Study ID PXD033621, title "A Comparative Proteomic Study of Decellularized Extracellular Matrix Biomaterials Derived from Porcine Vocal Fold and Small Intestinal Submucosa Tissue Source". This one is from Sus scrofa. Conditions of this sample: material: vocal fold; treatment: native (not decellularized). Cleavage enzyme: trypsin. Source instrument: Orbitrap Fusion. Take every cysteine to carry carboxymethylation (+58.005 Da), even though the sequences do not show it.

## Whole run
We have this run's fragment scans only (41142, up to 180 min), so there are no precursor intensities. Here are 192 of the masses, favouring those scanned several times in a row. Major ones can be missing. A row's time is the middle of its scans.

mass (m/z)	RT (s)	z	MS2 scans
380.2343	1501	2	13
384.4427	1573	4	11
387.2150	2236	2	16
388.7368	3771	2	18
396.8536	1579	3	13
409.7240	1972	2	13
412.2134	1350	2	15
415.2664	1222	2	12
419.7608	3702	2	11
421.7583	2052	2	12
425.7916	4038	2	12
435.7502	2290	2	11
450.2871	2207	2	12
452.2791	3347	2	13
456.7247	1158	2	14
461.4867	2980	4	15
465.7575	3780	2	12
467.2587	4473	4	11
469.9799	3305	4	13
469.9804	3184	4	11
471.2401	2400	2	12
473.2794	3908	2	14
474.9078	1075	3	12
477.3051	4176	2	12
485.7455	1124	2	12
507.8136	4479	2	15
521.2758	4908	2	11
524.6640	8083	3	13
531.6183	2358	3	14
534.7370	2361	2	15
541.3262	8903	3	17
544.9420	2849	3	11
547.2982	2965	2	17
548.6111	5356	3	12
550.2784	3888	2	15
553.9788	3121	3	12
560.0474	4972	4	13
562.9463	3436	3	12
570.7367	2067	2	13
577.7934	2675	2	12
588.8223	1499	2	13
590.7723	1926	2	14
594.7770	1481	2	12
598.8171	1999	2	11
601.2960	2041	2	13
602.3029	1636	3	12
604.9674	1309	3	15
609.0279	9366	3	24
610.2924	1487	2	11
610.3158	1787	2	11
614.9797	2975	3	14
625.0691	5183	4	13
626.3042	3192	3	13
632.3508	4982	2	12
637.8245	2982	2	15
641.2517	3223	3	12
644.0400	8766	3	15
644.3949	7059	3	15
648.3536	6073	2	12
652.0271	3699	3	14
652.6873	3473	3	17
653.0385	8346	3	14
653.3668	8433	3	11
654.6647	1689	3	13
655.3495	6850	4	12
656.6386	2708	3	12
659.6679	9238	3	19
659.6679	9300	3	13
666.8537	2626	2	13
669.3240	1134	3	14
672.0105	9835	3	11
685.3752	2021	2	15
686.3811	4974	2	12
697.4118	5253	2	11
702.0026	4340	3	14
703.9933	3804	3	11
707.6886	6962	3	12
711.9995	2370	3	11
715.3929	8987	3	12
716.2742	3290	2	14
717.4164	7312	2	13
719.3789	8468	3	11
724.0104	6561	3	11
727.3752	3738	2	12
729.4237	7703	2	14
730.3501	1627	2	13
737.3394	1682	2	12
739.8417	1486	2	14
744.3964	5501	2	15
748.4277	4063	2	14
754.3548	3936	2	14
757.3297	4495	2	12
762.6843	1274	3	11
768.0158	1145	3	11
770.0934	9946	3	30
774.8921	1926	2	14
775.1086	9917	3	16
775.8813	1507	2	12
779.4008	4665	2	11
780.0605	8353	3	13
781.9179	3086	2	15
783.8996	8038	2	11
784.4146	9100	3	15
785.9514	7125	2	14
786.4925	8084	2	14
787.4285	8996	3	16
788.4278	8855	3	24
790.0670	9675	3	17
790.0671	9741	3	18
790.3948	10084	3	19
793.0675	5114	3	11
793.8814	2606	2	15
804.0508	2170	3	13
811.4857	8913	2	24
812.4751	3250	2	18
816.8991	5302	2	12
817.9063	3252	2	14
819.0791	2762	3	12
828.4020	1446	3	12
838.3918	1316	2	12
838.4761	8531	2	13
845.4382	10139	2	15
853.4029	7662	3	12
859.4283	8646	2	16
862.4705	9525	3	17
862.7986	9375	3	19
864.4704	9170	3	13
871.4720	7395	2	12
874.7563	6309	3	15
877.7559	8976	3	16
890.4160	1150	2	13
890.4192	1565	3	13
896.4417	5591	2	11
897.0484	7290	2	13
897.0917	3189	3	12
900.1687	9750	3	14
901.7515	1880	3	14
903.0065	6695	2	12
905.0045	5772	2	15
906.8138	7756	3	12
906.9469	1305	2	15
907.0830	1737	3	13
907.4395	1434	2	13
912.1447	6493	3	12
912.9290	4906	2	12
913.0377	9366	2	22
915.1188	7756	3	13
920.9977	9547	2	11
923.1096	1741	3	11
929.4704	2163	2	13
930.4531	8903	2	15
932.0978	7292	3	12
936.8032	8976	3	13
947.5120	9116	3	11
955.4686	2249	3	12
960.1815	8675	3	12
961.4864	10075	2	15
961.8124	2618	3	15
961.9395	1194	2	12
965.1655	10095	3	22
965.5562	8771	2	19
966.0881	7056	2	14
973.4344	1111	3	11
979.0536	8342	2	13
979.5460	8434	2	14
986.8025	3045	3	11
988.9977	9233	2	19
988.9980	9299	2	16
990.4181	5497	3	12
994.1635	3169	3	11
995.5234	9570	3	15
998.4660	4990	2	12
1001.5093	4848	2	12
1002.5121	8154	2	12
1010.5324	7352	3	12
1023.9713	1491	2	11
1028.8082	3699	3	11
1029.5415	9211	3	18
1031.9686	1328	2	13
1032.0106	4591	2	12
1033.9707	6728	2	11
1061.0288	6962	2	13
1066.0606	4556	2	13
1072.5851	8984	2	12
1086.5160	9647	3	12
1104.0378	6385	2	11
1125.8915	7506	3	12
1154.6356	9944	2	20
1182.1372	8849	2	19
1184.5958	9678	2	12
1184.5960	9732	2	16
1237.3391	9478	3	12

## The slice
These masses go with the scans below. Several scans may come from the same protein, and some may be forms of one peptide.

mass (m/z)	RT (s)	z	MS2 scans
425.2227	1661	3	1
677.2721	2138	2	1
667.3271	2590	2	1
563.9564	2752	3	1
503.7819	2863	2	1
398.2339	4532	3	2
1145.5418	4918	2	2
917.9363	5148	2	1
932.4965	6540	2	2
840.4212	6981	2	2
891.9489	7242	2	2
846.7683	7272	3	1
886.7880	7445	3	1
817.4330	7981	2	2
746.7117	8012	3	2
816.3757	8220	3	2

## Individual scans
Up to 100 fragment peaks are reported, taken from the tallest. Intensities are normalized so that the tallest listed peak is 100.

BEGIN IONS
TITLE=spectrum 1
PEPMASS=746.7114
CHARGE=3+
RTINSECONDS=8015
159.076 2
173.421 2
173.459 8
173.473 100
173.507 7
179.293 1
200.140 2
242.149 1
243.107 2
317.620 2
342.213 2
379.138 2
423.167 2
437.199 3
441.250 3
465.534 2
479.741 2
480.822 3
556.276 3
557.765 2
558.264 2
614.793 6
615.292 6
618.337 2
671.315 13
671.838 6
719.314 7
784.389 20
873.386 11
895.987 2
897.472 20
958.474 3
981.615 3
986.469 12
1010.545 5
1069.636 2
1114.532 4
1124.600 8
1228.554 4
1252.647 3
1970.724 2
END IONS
Marked peaks:
441.25 → y3 +FFK
556.28 → y4 +D
671.32 → y5 +D
784.39 → y6 +L
897.47 → y7 +L
1010.55 → y8 +L
1124.60 → y9 +N
1252.65 → y10 +Q
719.31 → b6
873.39 → b8 +PG
437.20 → b8^2
986.47 → b9 +L
1114.53 → b10 +Q
557.77 → b10^2
1228.55 → b11 +N
614.79 → b11^2
159.08 → a2
958.47 → a9
242.15 → int LQ
243.11 → int QN
558.26 → b10^2 isotope
615.29 → b11^2 isotope
Top hit: DAFDRNPGLQNLLLDDFFK
Assignment confidence: very strong, 99%
Source protein: 6-phosphogluconate dehydrogenase, decarboxylating (A0A8D0T0X3)

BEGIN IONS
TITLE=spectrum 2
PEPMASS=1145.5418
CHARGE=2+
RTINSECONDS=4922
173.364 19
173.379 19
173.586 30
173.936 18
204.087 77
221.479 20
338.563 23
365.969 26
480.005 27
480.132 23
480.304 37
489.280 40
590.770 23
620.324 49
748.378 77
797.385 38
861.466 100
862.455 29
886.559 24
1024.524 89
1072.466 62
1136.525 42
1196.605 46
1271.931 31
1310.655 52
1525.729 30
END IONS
Marked peaks:
489.28 → y4
620.32 → y5 +M
748.38 → y6 +Q
861.47 → y7 +L
1024.52 → y8 +Y
1196.61 → y10 +TA
1310.66 → y11 +N
1525.73 → y13 +SQ
1136.53 → precursor-18^2
Top hit: FTISSDNSQNTAYLQMNSLR
Assignment confidence: strong, 90%
Source protein: Ig-like domain-containing protein (A0A8W4FMG3)

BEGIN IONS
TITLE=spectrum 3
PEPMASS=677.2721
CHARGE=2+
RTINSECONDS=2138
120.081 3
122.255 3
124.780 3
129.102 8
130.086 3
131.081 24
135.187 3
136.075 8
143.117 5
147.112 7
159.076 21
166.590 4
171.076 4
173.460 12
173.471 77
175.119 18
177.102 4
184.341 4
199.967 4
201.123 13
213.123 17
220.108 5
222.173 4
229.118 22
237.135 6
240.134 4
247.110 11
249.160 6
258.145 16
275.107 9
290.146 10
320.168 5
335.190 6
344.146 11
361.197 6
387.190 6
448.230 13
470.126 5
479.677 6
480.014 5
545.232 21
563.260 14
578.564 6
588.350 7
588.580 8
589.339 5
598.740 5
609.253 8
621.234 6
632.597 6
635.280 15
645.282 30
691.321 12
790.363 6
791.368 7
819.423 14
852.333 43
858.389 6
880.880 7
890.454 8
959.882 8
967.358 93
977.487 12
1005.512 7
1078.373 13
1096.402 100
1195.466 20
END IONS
Marked peaks:
175.12 → y1 +R
361.20 → y2 +W
448.23 → y3 +S
563.26 → y4 +D
691.32 → y5 +Q
852.33 → y6 +C
967.36 → y7 +D
1096.40 → y8 +E
1195.47 → y9 +V
159.08 → b2 +SA
258.15 → b3 +V
387.19 → b4 +E
240.13 → b3-18
131.08 → a2
201.12 → int VE-28
229.12 → int VE
344.15 → int VED
Top hit: SAVEDCQDSWR
Assignment confidence: very strong, 99%
Source protein: 6-phosphogluconate dehydrogenase, decarboxylating (A0A8D0T0X3)

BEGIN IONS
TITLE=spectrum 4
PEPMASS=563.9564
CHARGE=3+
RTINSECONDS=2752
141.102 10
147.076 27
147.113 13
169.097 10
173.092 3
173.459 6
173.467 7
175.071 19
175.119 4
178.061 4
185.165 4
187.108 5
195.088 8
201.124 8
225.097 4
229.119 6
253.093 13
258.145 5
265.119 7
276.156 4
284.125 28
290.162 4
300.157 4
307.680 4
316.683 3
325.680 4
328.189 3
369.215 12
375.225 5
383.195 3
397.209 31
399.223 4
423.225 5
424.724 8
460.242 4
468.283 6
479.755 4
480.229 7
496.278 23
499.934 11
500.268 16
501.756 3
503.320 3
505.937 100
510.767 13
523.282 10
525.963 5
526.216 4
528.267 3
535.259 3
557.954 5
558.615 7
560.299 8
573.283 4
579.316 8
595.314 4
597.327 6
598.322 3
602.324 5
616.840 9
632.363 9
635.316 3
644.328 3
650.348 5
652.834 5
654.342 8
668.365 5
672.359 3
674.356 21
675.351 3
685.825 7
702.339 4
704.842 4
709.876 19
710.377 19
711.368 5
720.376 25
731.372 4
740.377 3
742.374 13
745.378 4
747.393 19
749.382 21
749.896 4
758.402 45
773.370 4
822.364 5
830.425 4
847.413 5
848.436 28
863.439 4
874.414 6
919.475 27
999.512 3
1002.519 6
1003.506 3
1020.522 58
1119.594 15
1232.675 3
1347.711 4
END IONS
Marked peaks:
147.11 → y1 +K
276.16 → y2 +E
375.23 → y3 +V
503.32 → y4 +K
632.36 → y5 +E
316.68 → y5^2
747.39 → y6 +D
848.44 → y7 +T
424.72 → y7^2
919.48 → y8 +A
460.24 → y8^2
1020.52 → y9 +T
510.77 → y9^2
1119.59 → y10 +V
560.30 → y10^2
1232.68 → y11 +L
616.84 → y11^2
1347.71 → y12 +D
674.36 → y12^2
709.88 → y13^2 +A
758.40 → y14^2 +P
505.94 → y14^3
175.07 → b2 +SS
258.15 → y2-18
307.68 → y5-18^2
830.43 → y7-18
1002.52 → y9-18
1003.51 → y9-17
501.76 → y9-18^2
749.90 → y14-17^2
147.08 → a2
557.95 → precursor-18^3
141.10 → int PA-28
169.10 → int PA
173.09 → int TA
201.12 → int VT
229.12 → int DL
284.13 → int PAD
300.16 → int ADL
328.19 → int DLV
397.21 → int PADL
399.22 → int ADLV
496.28 → int PADLV
597.33 → int PADLVT
710.38 → y13^2 isotope
Top hit: SSPADLVTATDEKVEK
Assignment confidence: very strong, 99%
Source protein: Inositol monophosphatase 1 (IMPA1, O77591)

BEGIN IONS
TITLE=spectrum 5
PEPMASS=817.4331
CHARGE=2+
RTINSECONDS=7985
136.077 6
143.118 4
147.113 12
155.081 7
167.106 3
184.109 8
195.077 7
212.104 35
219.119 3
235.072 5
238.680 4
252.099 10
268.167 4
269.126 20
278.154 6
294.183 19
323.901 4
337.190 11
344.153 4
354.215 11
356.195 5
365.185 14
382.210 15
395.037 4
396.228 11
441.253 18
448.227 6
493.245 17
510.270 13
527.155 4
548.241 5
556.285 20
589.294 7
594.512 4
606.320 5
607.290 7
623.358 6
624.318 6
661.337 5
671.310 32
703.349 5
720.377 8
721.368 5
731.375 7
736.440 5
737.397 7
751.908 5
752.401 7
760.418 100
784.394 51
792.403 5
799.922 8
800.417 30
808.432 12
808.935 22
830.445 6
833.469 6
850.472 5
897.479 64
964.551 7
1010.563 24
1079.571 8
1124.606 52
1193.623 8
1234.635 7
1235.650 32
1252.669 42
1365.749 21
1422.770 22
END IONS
Relative to scan 1, this peptide measures about 604.26 Da lighter. The peaks in common include that scan's y3, y4, y5, y6, y7, y8, y9 and y10. Moved by the same mass: that scan's b8 to 269.13 (b3 here), b9 to 382.21 (b4 here), b10 to 510.27 (b5 here).
Marked peaks:
147.11 → y1 +K
294.18 → y2 +F
441.25 → y3 +F
556.29 → y4 +D
671.31 → y5 +D
784.39 → y6 +L
897.48 → y7 +L
1010.56 → y8 +L
1124.61 → y9 +N
1252.67 → y10 +Q
1365.75 → y11 +L
1422.77 → y12 +G
760.42 → y13^2 +P
212.10 → b2 +NP
269.13 → b3 +G
382.21 → b4 +L
510.27 → b5 +Q
624.32 → b6 +N
737.40 → b7 +L
1193.62 → b11
1235.65 → y10-17
751.91 → y13-17^2
195.08 → b2-17
252.10 → b3-17
365.19 → b4-17
493.25 → b5-17
607.29 → b6-17
720.38 → b7-17
184.11 → a2
354.22 → a4
808.43 → precursor-18^2
155.08 → int PG
268.17 → int PGL
356.20 → int LQN
396.23 → int PGLQ
623.36 → int PGLQNL
808.94 → precursor-18^2 isotope
Top hit: NPGLQNLLLDDFFK
Assignment confidence: very strong, 99%
Source protein: 6-phosphogluconate dehydrogenase, decarboxylating (A0A8D0T0X3)

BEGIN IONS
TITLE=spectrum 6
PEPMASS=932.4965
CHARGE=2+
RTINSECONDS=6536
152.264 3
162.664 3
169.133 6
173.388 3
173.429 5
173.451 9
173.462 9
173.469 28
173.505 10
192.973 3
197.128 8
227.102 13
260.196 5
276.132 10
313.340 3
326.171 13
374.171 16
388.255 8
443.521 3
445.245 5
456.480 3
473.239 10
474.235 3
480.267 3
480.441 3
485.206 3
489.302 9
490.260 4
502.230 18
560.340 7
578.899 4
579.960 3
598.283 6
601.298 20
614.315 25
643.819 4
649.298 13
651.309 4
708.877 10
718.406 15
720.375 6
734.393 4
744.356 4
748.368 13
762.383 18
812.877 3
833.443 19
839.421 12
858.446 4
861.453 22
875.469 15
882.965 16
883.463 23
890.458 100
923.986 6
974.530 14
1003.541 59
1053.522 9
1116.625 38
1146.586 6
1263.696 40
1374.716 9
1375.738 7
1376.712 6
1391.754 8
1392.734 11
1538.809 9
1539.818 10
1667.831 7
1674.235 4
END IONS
Marked peaks:
260.20 → y2 +LK
388.26 → y3 +Q
489.30 → y4 +T
560.34 → y5 +A
718.41 → y7 +SA
833.44 → y8 +D
890.46 → y9 +G
1003.54 → y10 +I
1116.63 → y11 +L
1263.70 → y12 +F
1391.75 → y13 +Q
1538.81 → y14 +F
882.97 → y16^2 +PE
197.13 → b2 +VP
326.17 → b3 +E
473.24 → b4 +F
601.30 → b5 +Q
748.37 → b6 +F
861.45 → b7 +L
974.53 → b8 +I
1146.59 → b10 +GD
1374.72 → y13-17
169.13 → a2
445.25 → a4
720.38 → a6
923.99 → precursor-17^2
227.10 → int PE
276.13 → int FQ
374.17 → int PEF
502.23 → int PEFQ
649.30 → int PEFQF
762.38 → int PEFQFL
883.46 → y16^2 isotope
1539.82 → y14 isotope
Top hit: VPEFQFLIGDSAATQLK
Assignment confidence: very strong, 99%
Source protein: Mannose-6-phosphate isomerase (A0A8D0U8G3)

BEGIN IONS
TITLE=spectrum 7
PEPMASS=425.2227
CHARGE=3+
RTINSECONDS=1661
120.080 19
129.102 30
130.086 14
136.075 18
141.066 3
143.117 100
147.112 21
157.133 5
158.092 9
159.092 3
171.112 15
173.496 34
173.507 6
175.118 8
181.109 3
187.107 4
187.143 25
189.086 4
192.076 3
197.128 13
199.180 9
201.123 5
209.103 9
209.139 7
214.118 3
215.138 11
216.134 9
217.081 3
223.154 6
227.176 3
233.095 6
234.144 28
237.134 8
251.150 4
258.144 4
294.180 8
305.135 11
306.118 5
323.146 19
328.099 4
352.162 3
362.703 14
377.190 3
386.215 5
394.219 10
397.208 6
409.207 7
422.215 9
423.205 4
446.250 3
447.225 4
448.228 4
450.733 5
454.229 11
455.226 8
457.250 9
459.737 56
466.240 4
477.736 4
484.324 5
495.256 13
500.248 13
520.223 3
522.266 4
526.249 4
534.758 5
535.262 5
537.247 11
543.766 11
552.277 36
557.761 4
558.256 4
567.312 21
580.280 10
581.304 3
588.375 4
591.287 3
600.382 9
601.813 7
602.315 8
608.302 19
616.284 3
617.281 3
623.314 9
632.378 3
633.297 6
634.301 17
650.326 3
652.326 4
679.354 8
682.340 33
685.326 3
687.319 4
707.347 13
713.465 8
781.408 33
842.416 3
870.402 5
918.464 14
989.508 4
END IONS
Marked peaks:
147.11 → y1 +K
234.14 → y2 +S
397.21 → y3 +Y
454.23 → y4 +G
567.31 → y5 +L
682.34 → y6 +D
781.41 → y7 +V
918.46 → y8 +H
459.74 → y8^2
989.51 → y9 +A
495.26 → y9^2
552.28 → y10^2 +N
601.81 → y11^2 +V
171.11 → b2 +AV
707.35 → b7
129.10 → y1-18
130.09 → y1-17
216.13 → y2-18
450.73 → y8-18^2
543.77 → y10-17^2
143.12 → a2
679.35 → a7
181.11 → int AH-28
209.10 → int AH
209.14 → int HV-28
214.12 → int VN
237.13 → int HV
323.15 → int NAH
352.16 → int HVD
422.22 → int VNAH
136.08 → immonium Y
602.32 → y11^2 isotope
Top hit: AVNAHVDLGYSK
Assignment confidence: very strong, 99%
Source protein: Protein NipSnap homolog 3A isoform 1 (A0A480TU09)

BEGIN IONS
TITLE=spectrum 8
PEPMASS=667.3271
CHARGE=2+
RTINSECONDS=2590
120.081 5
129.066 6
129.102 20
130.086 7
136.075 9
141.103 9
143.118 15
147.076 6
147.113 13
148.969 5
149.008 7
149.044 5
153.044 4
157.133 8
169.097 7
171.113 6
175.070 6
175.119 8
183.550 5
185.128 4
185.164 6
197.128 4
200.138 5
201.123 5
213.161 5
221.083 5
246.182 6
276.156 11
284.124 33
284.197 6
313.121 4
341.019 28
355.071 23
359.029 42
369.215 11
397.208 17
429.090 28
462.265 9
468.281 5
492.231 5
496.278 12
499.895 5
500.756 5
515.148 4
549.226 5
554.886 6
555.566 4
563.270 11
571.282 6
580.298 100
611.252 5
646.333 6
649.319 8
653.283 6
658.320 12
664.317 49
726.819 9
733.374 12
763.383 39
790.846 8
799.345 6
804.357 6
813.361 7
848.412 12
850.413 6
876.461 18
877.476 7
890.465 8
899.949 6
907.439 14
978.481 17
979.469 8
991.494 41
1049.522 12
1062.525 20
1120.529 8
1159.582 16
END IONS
Relative to scan 4, the neutral mass is about 356.21 Da lighter. The peaks in common include scan 4's b2, y1 and y2. Shifted by that mass: that scan's y7 to 492.23 (y4 here), y8 to 563.27 (y5 here), y9 to 664.32 (y6 here), y10 to 763.38 (y7 here), y11 to 876.46 (y8 here).
Marked peaks:
147.11 → y1 +K
276.16 → y2 +E
492.23 → y4 +TD
563.27 → y5 +A
664.32 → y6 +T
763.38 → y7 +V
876.46 → y8 +L
991.49 → y9 +D
1062.53 → y10 +A
1159.58 → y11 +P
580.30 → y11^2
175.07 → b2 +SS
571.28 → b6
129.10 → y1-18
130.09 → y1-17
147.08 → a2
658.32 → precursor-18^2
284.12 → int PAD
397.21 → int PADL
496.28 → int PADLV
Top hit: SSPADLVTATDEK
Assignment confidence: very strong, 99%
Source protein: Inositol monophosphatase 1 (IMPA1, O77591)

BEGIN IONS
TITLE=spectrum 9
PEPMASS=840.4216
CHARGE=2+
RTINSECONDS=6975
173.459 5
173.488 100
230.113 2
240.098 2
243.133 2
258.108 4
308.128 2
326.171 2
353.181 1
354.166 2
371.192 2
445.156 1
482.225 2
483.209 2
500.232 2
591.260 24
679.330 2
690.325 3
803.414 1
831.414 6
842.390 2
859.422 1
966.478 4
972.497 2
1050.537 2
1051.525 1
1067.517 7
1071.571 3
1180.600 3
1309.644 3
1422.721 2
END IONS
Marked peaks:
308.13 → y2 +CK
591.26 → y4 +PW
690.33 → y5 +V
803.41 → y6 +L
966.48 → y7 +Y
1067.52 → y8 +T
1180.60 → y9 +I
1309.64 → y10 +E
1422.72 → y11 +I
258.11 → b2 +QE
371.19 → b3 +I
500.23 → b4 +E
240.10 → b2-18
353.18 → b3-18
354.17 → b3-17
482.23 → b4-18
483.21 → b4-17
859.42 → b7-18
972.50 → b8-18
1071.57 → b9-18
230.11 → a2
831.41 → precursor-18^2
243.13 → int EI
445.16 → int PWC
Top hit: QEIEITYLVPWCK
Assignment confidence: very strong, 99%
Source protein: a variant or close relative of Protein NipSnap homolog 3A isoform 1 (A0A480TU09)

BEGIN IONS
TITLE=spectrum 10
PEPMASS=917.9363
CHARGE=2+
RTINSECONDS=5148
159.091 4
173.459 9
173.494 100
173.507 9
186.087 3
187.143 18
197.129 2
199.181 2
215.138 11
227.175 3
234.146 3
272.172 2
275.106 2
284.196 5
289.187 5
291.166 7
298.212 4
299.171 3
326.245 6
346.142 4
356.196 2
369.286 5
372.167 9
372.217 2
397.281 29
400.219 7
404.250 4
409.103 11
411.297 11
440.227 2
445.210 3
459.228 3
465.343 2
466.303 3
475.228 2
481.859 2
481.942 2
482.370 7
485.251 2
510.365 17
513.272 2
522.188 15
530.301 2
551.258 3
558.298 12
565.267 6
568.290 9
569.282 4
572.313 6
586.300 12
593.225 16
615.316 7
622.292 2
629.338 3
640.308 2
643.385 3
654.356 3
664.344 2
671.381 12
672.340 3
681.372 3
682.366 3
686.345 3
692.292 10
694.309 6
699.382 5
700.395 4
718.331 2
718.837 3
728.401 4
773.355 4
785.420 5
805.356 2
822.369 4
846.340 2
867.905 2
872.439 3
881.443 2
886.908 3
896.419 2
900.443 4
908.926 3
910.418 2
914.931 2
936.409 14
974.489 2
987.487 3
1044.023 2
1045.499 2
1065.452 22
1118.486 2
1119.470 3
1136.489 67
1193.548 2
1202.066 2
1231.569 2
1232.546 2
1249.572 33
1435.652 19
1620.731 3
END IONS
Marked peaks:
234.15 → y2 +SK
291.17 → y3 +G
404.25 → y4 +L
565.27 → y5 +C
694.31 → y6 +E
822.37 → y7 +Q
936.41 → y8 +N
1065.45 → y9 +E
1136.49 → y10 +A
1249.57 → y11 +I
1435.65 → y12 +W
718.33 → y12^2
1620.73 → y14 +GQ
215.14 → b2 +TL
400.22 → b4 +GQ
586.30 → b5 +W
699.38 → b6 +I
1118.49 → y10-18
1119.47 → y10-17
1231.57 → y11-18
1232.55 → y11-17
773.36 → y13-18^2
197.13 → b2-18
568.29 → b5-18
681.37 → b6-18
187.14 → a2
908.93 → precursor-18^2
299.17 → int LGQ
372.17 → int GQW
485.25 → int LGQW
159.09 → immonium W
718.84 → y12^2 isotope
Top hit: TLGQWIAENQECLGSK
Assignment confidence: very strong, 99%
Source protein: Mannose-6-phosphate isomerase (A0A8D0U8G3)

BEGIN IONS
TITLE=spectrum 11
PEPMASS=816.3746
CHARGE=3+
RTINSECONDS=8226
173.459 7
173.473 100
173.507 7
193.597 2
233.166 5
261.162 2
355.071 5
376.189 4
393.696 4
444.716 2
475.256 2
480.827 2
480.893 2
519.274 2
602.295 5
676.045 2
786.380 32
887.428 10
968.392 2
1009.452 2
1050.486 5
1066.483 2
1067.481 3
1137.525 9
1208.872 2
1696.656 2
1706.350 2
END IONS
Marked peaks:
602.30 → y5
786.38 → y7 +PS
393.70 → y7^2
887.43 → y8 +T
1050.49 → y9 +Y
1137.53 → y10 +S
261.16 → b2 +FI
376.19 → b3 +D
475.26 → b4 +V
1066.48 → b9
233.17 → a2
1067.48 → b9 isotope
Top hit: FIDVSTLCEMLSYTPSPSQDR
Assignment confidence: strong, 90%
Source protein: Mannose-6-phosphate isomerase (A0A8D0U8G3)

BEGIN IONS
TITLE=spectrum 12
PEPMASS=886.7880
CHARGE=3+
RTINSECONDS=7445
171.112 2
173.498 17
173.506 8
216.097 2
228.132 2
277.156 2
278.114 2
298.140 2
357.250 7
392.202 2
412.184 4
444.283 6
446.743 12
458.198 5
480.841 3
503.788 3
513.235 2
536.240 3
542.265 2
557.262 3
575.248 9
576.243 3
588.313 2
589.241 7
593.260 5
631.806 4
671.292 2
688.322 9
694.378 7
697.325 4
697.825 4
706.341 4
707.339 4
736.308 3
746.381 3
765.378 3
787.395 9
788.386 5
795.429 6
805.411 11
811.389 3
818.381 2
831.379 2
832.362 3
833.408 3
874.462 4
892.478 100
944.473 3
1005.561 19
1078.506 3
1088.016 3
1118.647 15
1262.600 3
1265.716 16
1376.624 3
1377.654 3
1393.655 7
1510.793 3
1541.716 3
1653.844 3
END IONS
Marked peaks:
357.25 → y3 +PLK
444.28 → y4 +S
694.38 → y6 +SY
795.43 → y7 +T
892.48 → y8 +P
446.74 → y8^2
1005.56 → y9 +I
1118.65 → y10 +L
1265.72 → y11 +F
1510.79 → y13 +NM
593.26 → b5
706.34 → b6 +L
805.41 → b7 +V
1262.60 → b11
1393.66 → b12 +M
874.46 → y8-18
298.14 → b3-18
412.18 → b4-18
575.25 → b5-18
787.40 → b7-18
788.39 → b7-17
1376.62 → b12-17
216.10 → int SQ
277.16 → int YL
278.11 → int NY
392.20 → int MFL
458.20 → int SQQN
Top hit: ESVNYLVSQQNMFLIPTSYSPLK
Assignment confidence: very strong, 99%
Source protein: Protein NipSnap homolog 3A isoform 1 (A0A480TU09)

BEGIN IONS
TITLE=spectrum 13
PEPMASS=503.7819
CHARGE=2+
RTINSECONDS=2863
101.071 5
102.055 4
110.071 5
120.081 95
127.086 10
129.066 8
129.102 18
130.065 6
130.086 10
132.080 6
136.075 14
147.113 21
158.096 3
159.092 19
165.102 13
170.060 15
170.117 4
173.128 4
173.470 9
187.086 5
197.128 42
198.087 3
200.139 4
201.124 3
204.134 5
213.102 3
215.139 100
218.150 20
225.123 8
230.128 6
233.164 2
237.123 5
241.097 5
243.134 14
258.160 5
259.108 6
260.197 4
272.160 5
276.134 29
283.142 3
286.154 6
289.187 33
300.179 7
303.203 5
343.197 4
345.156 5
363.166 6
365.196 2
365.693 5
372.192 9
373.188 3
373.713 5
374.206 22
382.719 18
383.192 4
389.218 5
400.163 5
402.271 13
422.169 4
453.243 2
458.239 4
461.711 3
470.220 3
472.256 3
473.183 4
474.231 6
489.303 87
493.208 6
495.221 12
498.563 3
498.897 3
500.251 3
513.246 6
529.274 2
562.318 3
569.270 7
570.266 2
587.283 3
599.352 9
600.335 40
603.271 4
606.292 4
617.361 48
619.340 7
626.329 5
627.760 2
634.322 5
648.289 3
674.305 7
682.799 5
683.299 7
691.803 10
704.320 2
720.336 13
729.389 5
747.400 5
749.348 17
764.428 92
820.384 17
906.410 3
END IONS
Marked peaks:
147.11 → y1 +K
218.15 → y2 +A
289.19 → y3 +A
402.27 → y4 +I
489.30 → y5 +S
617.36 → y6 +Q
764.43 → y7 +F
382.72 → y7^2
243.13 → b2 +EI
129.10 → y1-18
130.09 → y1-17
200.14 → y2-18
201.12 → y2-17
272.16 → y3-17
599.35 → y6-18
600.34 → y6-17
300.18 → y6-18^2
747.40 → y7-17
373.71 → y7-18^2
374.21 → y7-17^2
225.12 → b2-18
372.19 → b3-18
500.25 → b4-18
587.28 → b5-18
102.06 → a1
215.14 → a2
276.13 → int FQ
343.20 → int SIAA
345.16 → int FQS-18
363.17 → int FQS
389.22 → int IFQ
101.07 → immonium Q
120.08 → immonium F
Top hit: EIFQSIAAK
Assignment confidence: very strong, 99%
Source protein: 6-phosphogluconate dehydrogenase, decarboxylating (A0A8D0T0X3)
Looks chimeric with: VWNLANCK, charge 2, m/z 503.24; its peaks: b2 286.15, y3 422.17, y4 493.21, y5 606.29, y6 720.34, y7 906.41

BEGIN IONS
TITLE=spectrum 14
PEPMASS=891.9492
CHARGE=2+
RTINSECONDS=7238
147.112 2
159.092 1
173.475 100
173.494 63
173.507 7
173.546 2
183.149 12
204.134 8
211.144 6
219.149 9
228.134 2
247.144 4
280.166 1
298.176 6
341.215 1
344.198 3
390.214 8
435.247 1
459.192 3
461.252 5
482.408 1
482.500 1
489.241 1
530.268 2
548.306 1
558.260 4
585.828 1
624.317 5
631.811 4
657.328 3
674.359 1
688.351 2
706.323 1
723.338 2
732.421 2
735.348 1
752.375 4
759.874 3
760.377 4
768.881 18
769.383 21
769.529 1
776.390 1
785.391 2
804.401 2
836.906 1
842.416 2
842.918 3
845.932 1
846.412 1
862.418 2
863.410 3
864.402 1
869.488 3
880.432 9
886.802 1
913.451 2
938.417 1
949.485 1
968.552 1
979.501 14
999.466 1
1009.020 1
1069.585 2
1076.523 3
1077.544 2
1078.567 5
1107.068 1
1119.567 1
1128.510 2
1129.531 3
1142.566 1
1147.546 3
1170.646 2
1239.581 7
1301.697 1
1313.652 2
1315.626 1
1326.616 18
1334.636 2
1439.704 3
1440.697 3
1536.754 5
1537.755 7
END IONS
Marked peaks:
147.11 → y1 +K
204.13 → y2 +G
390.21 → y3 +W
461.25 → y4 +A
624.32 → y5 +Y
752.38 → y6 +Q
880.43 → y7 +Q
979.50 → y8 +V
1078.57 → y9 +V
1239.58 → y10 +C
1326.62 → y11 +S
1439.70 → y12 +L
1536.75 → y13 +P
768.88 → y13^2
842.42 → y14^2 +F
247.14 → b2 +VF
344.20 → b3 +P
804.40 → b7
735.35 → y6-17
863.41 → y7-17
759.87 → y13-18^2
1142.57 → b10-17
219.15 → a2
280.17 → int PLS-18
298.18 → int PLS
459.19 → int PLSC
558.26 → int PLSCV
657.33 → int PLSCVV
159.09 → immonium W
760.38 → y13-18^2 isotope
769.38 → y13^2 isotope
842.92 → y14^2 isotope
1440.70 → y12 isotope
1537.76 → y13 isotope
Top hit: VFPLSCVVQQYAWGK
Assignment confidence: very strong, 99%
Source protein: Mannose-6-phosphate isomerase (A0A8D0U8G3)

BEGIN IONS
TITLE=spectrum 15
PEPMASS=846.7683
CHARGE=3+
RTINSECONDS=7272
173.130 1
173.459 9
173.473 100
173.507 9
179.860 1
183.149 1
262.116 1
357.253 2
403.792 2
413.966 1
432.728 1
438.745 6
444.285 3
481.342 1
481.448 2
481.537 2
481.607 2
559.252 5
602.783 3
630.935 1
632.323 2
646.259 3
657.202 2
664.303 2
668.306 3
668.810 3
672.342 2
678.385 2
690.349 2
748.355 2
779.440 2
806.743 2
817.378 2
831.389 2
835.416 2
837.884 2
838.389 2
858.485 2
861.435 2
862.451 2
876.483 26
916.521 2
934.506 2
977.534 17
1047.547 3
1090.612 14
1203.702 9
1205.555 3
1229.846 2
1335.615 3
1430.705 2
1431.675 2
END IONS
Marked peaks:
357.25 → y3 +PLK
444.29 → y4 +S
678.39 → y6 +SF
779.44 → y7 +T
876.48 → y8 +P
438.75 → y8^2
977.53 → y9 +T
1090.61 → y10 +L
1203.70 → y11 +L
690.35 → b6
1335.62 → b12
858.49 → y8-18
559.25 → b5-18
672.34 → b6-18
817.38 → b8-17
1431.68 → b13-17
Top hit: ESVNFLGSQQNMLLTPTSFSPLK
Assignment confidence: strong, 90%
Source protein: a variant or close relative of Protein NipSnap homolog 3A isoform 1 (A0A480TU09)

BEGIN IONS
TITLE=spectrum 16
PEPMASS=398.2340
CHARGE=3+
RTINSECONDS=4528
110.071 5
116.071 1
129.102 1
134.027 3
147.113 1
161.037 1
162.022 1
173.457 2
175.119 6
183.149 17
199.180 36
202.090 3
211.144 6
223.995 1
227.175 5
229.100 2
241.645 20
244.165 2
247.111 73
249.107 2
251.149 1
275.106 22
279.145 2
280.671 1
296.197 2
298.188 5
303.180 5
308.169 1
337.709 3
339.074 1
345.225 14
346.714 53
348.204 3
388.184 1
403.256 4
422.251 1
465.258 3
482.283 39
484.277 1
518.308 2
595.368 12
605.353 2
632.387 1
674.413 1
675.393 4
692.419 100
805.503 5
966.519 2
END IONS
Marked peaks:
175.12 → y1 +R
345.23 → y3 +GI
482.28 → y4 +H
241.65 → y4^2
595.37 → y5 +I
298.19 → y5^2
692.42 → y6 +P
346.71 → y6^2
805.50 → y7 +I
403.26 → y7^2
966.52 → y8 +C
227.18 → b2 +LL
465.26 → y4-17
675.39 → y6-17
199.18 → a2
183.15 → int IP-28
211.14 → int IP
247.11 → int LC-28
251.15 → int IH
275.11 → int LC
348.20 → int PIH
518.31 → int PIHGI
110.07 → immonium H
Top hit: LLCIPIHGIR
Assignment confidence: very strong, 99%
Source protein: Inositol monophosphatase 1 (IMPA1, O77591)

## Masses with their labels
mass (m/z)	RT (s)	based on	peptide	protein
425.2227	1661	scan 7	AVNAHVDLGYSK	Protein NipSnap homolog 3A isoform 1 (A0A480TU09)
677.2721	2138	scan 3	SAVEDCQDSWR	6-phosphogluconate dehydrogenase, decarboxylating (A0A8D0T0X3)
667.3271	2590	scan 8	SSPADLVTATDEK	IMPA1
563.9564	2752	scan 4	SSPADLVTATDEKVEK	IMPA1
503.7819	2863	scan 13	EIFQSIAAK	6-phosphogluconate dehydrogenase, decarboxylating (A0A8D0T0X3)
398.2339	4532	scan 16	LLCIPIHGIR	IMPA1
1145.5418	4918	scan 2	FTISSDNSQNTAYLQMNSLR	Ig-like domain-containing protein (A0A8W4FMG3)
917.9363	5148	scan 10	TLGQWIAENQECLGSK	Mannose-6-phosphate isomerase (A0A8D0U8G3)
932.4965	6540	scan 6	VPEFQFLIGDSAATQLK	Mannose-6-phosphate isomerase (A0A8D0U8G3)
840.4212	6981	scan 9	QEIEITYLVPWCK	a variant or close relative of Protein NipSnap homolog 3A isoform 1 (A0A480TU09)
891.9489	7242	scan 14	VFPLSCVVQQYAWGK	Mannose-6-phosphate isomerase (A0A8D0U8G3)
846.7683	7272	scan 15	ESVNFLGSQQNMLLTPTSFSPLK	a variant or close relative of Protein NipSnap homolog 3A isoform 1 (A0A480TU09)
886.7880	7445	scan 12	ESVNYLVSQQNMFLIPTSYSPLK	Protein NipSnap homolog 3A isoform 1 (A0A480TU09)
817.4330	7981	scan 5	NPGLQNLLLDDFFK	6-phosphogluconate dehydrogenase, decarboxylating (A0A8D0T0X3)
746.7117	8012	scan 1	DAFDRNPGLQNLLLDDFFK	6-phosphogluconate dehydrogenase, decarboxylating (A0A8D0T0X3)
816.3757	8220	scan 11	FIDVSTLCEMLSYTPSPSQDR	Mannose-6-phosphate isomerase (A0A8D0U8G3)

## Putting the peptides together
- Scans 1, 3, 5 and 13: 4 peptides of 6-phosphogluconate dehydrogenase, decarboxylating (A0A8D0T0X3). These scans cover residues 155-163 and 412-441 of its 517 residues.
- Scans 4, 8 and 16: 3 peptides of Inositol monophosphatase 1 (IMPA1, O77591). These scans cover residues 37-52 and 182-191 of its 277 residues.
- Scans 6, 10, 11 and 14: 4 peptides of Mannose-6-phosphate isomerase (A0A8D0U8G3). These scans cover residues 123-137, 187-202, 281-297 and 419-439 of its 540 residues.
- Scans 7, 9, 12 and 15: 4 peptides of Protein NipSnap homolog 3A isoform 1 (A0A480TU09) or of its close relatives.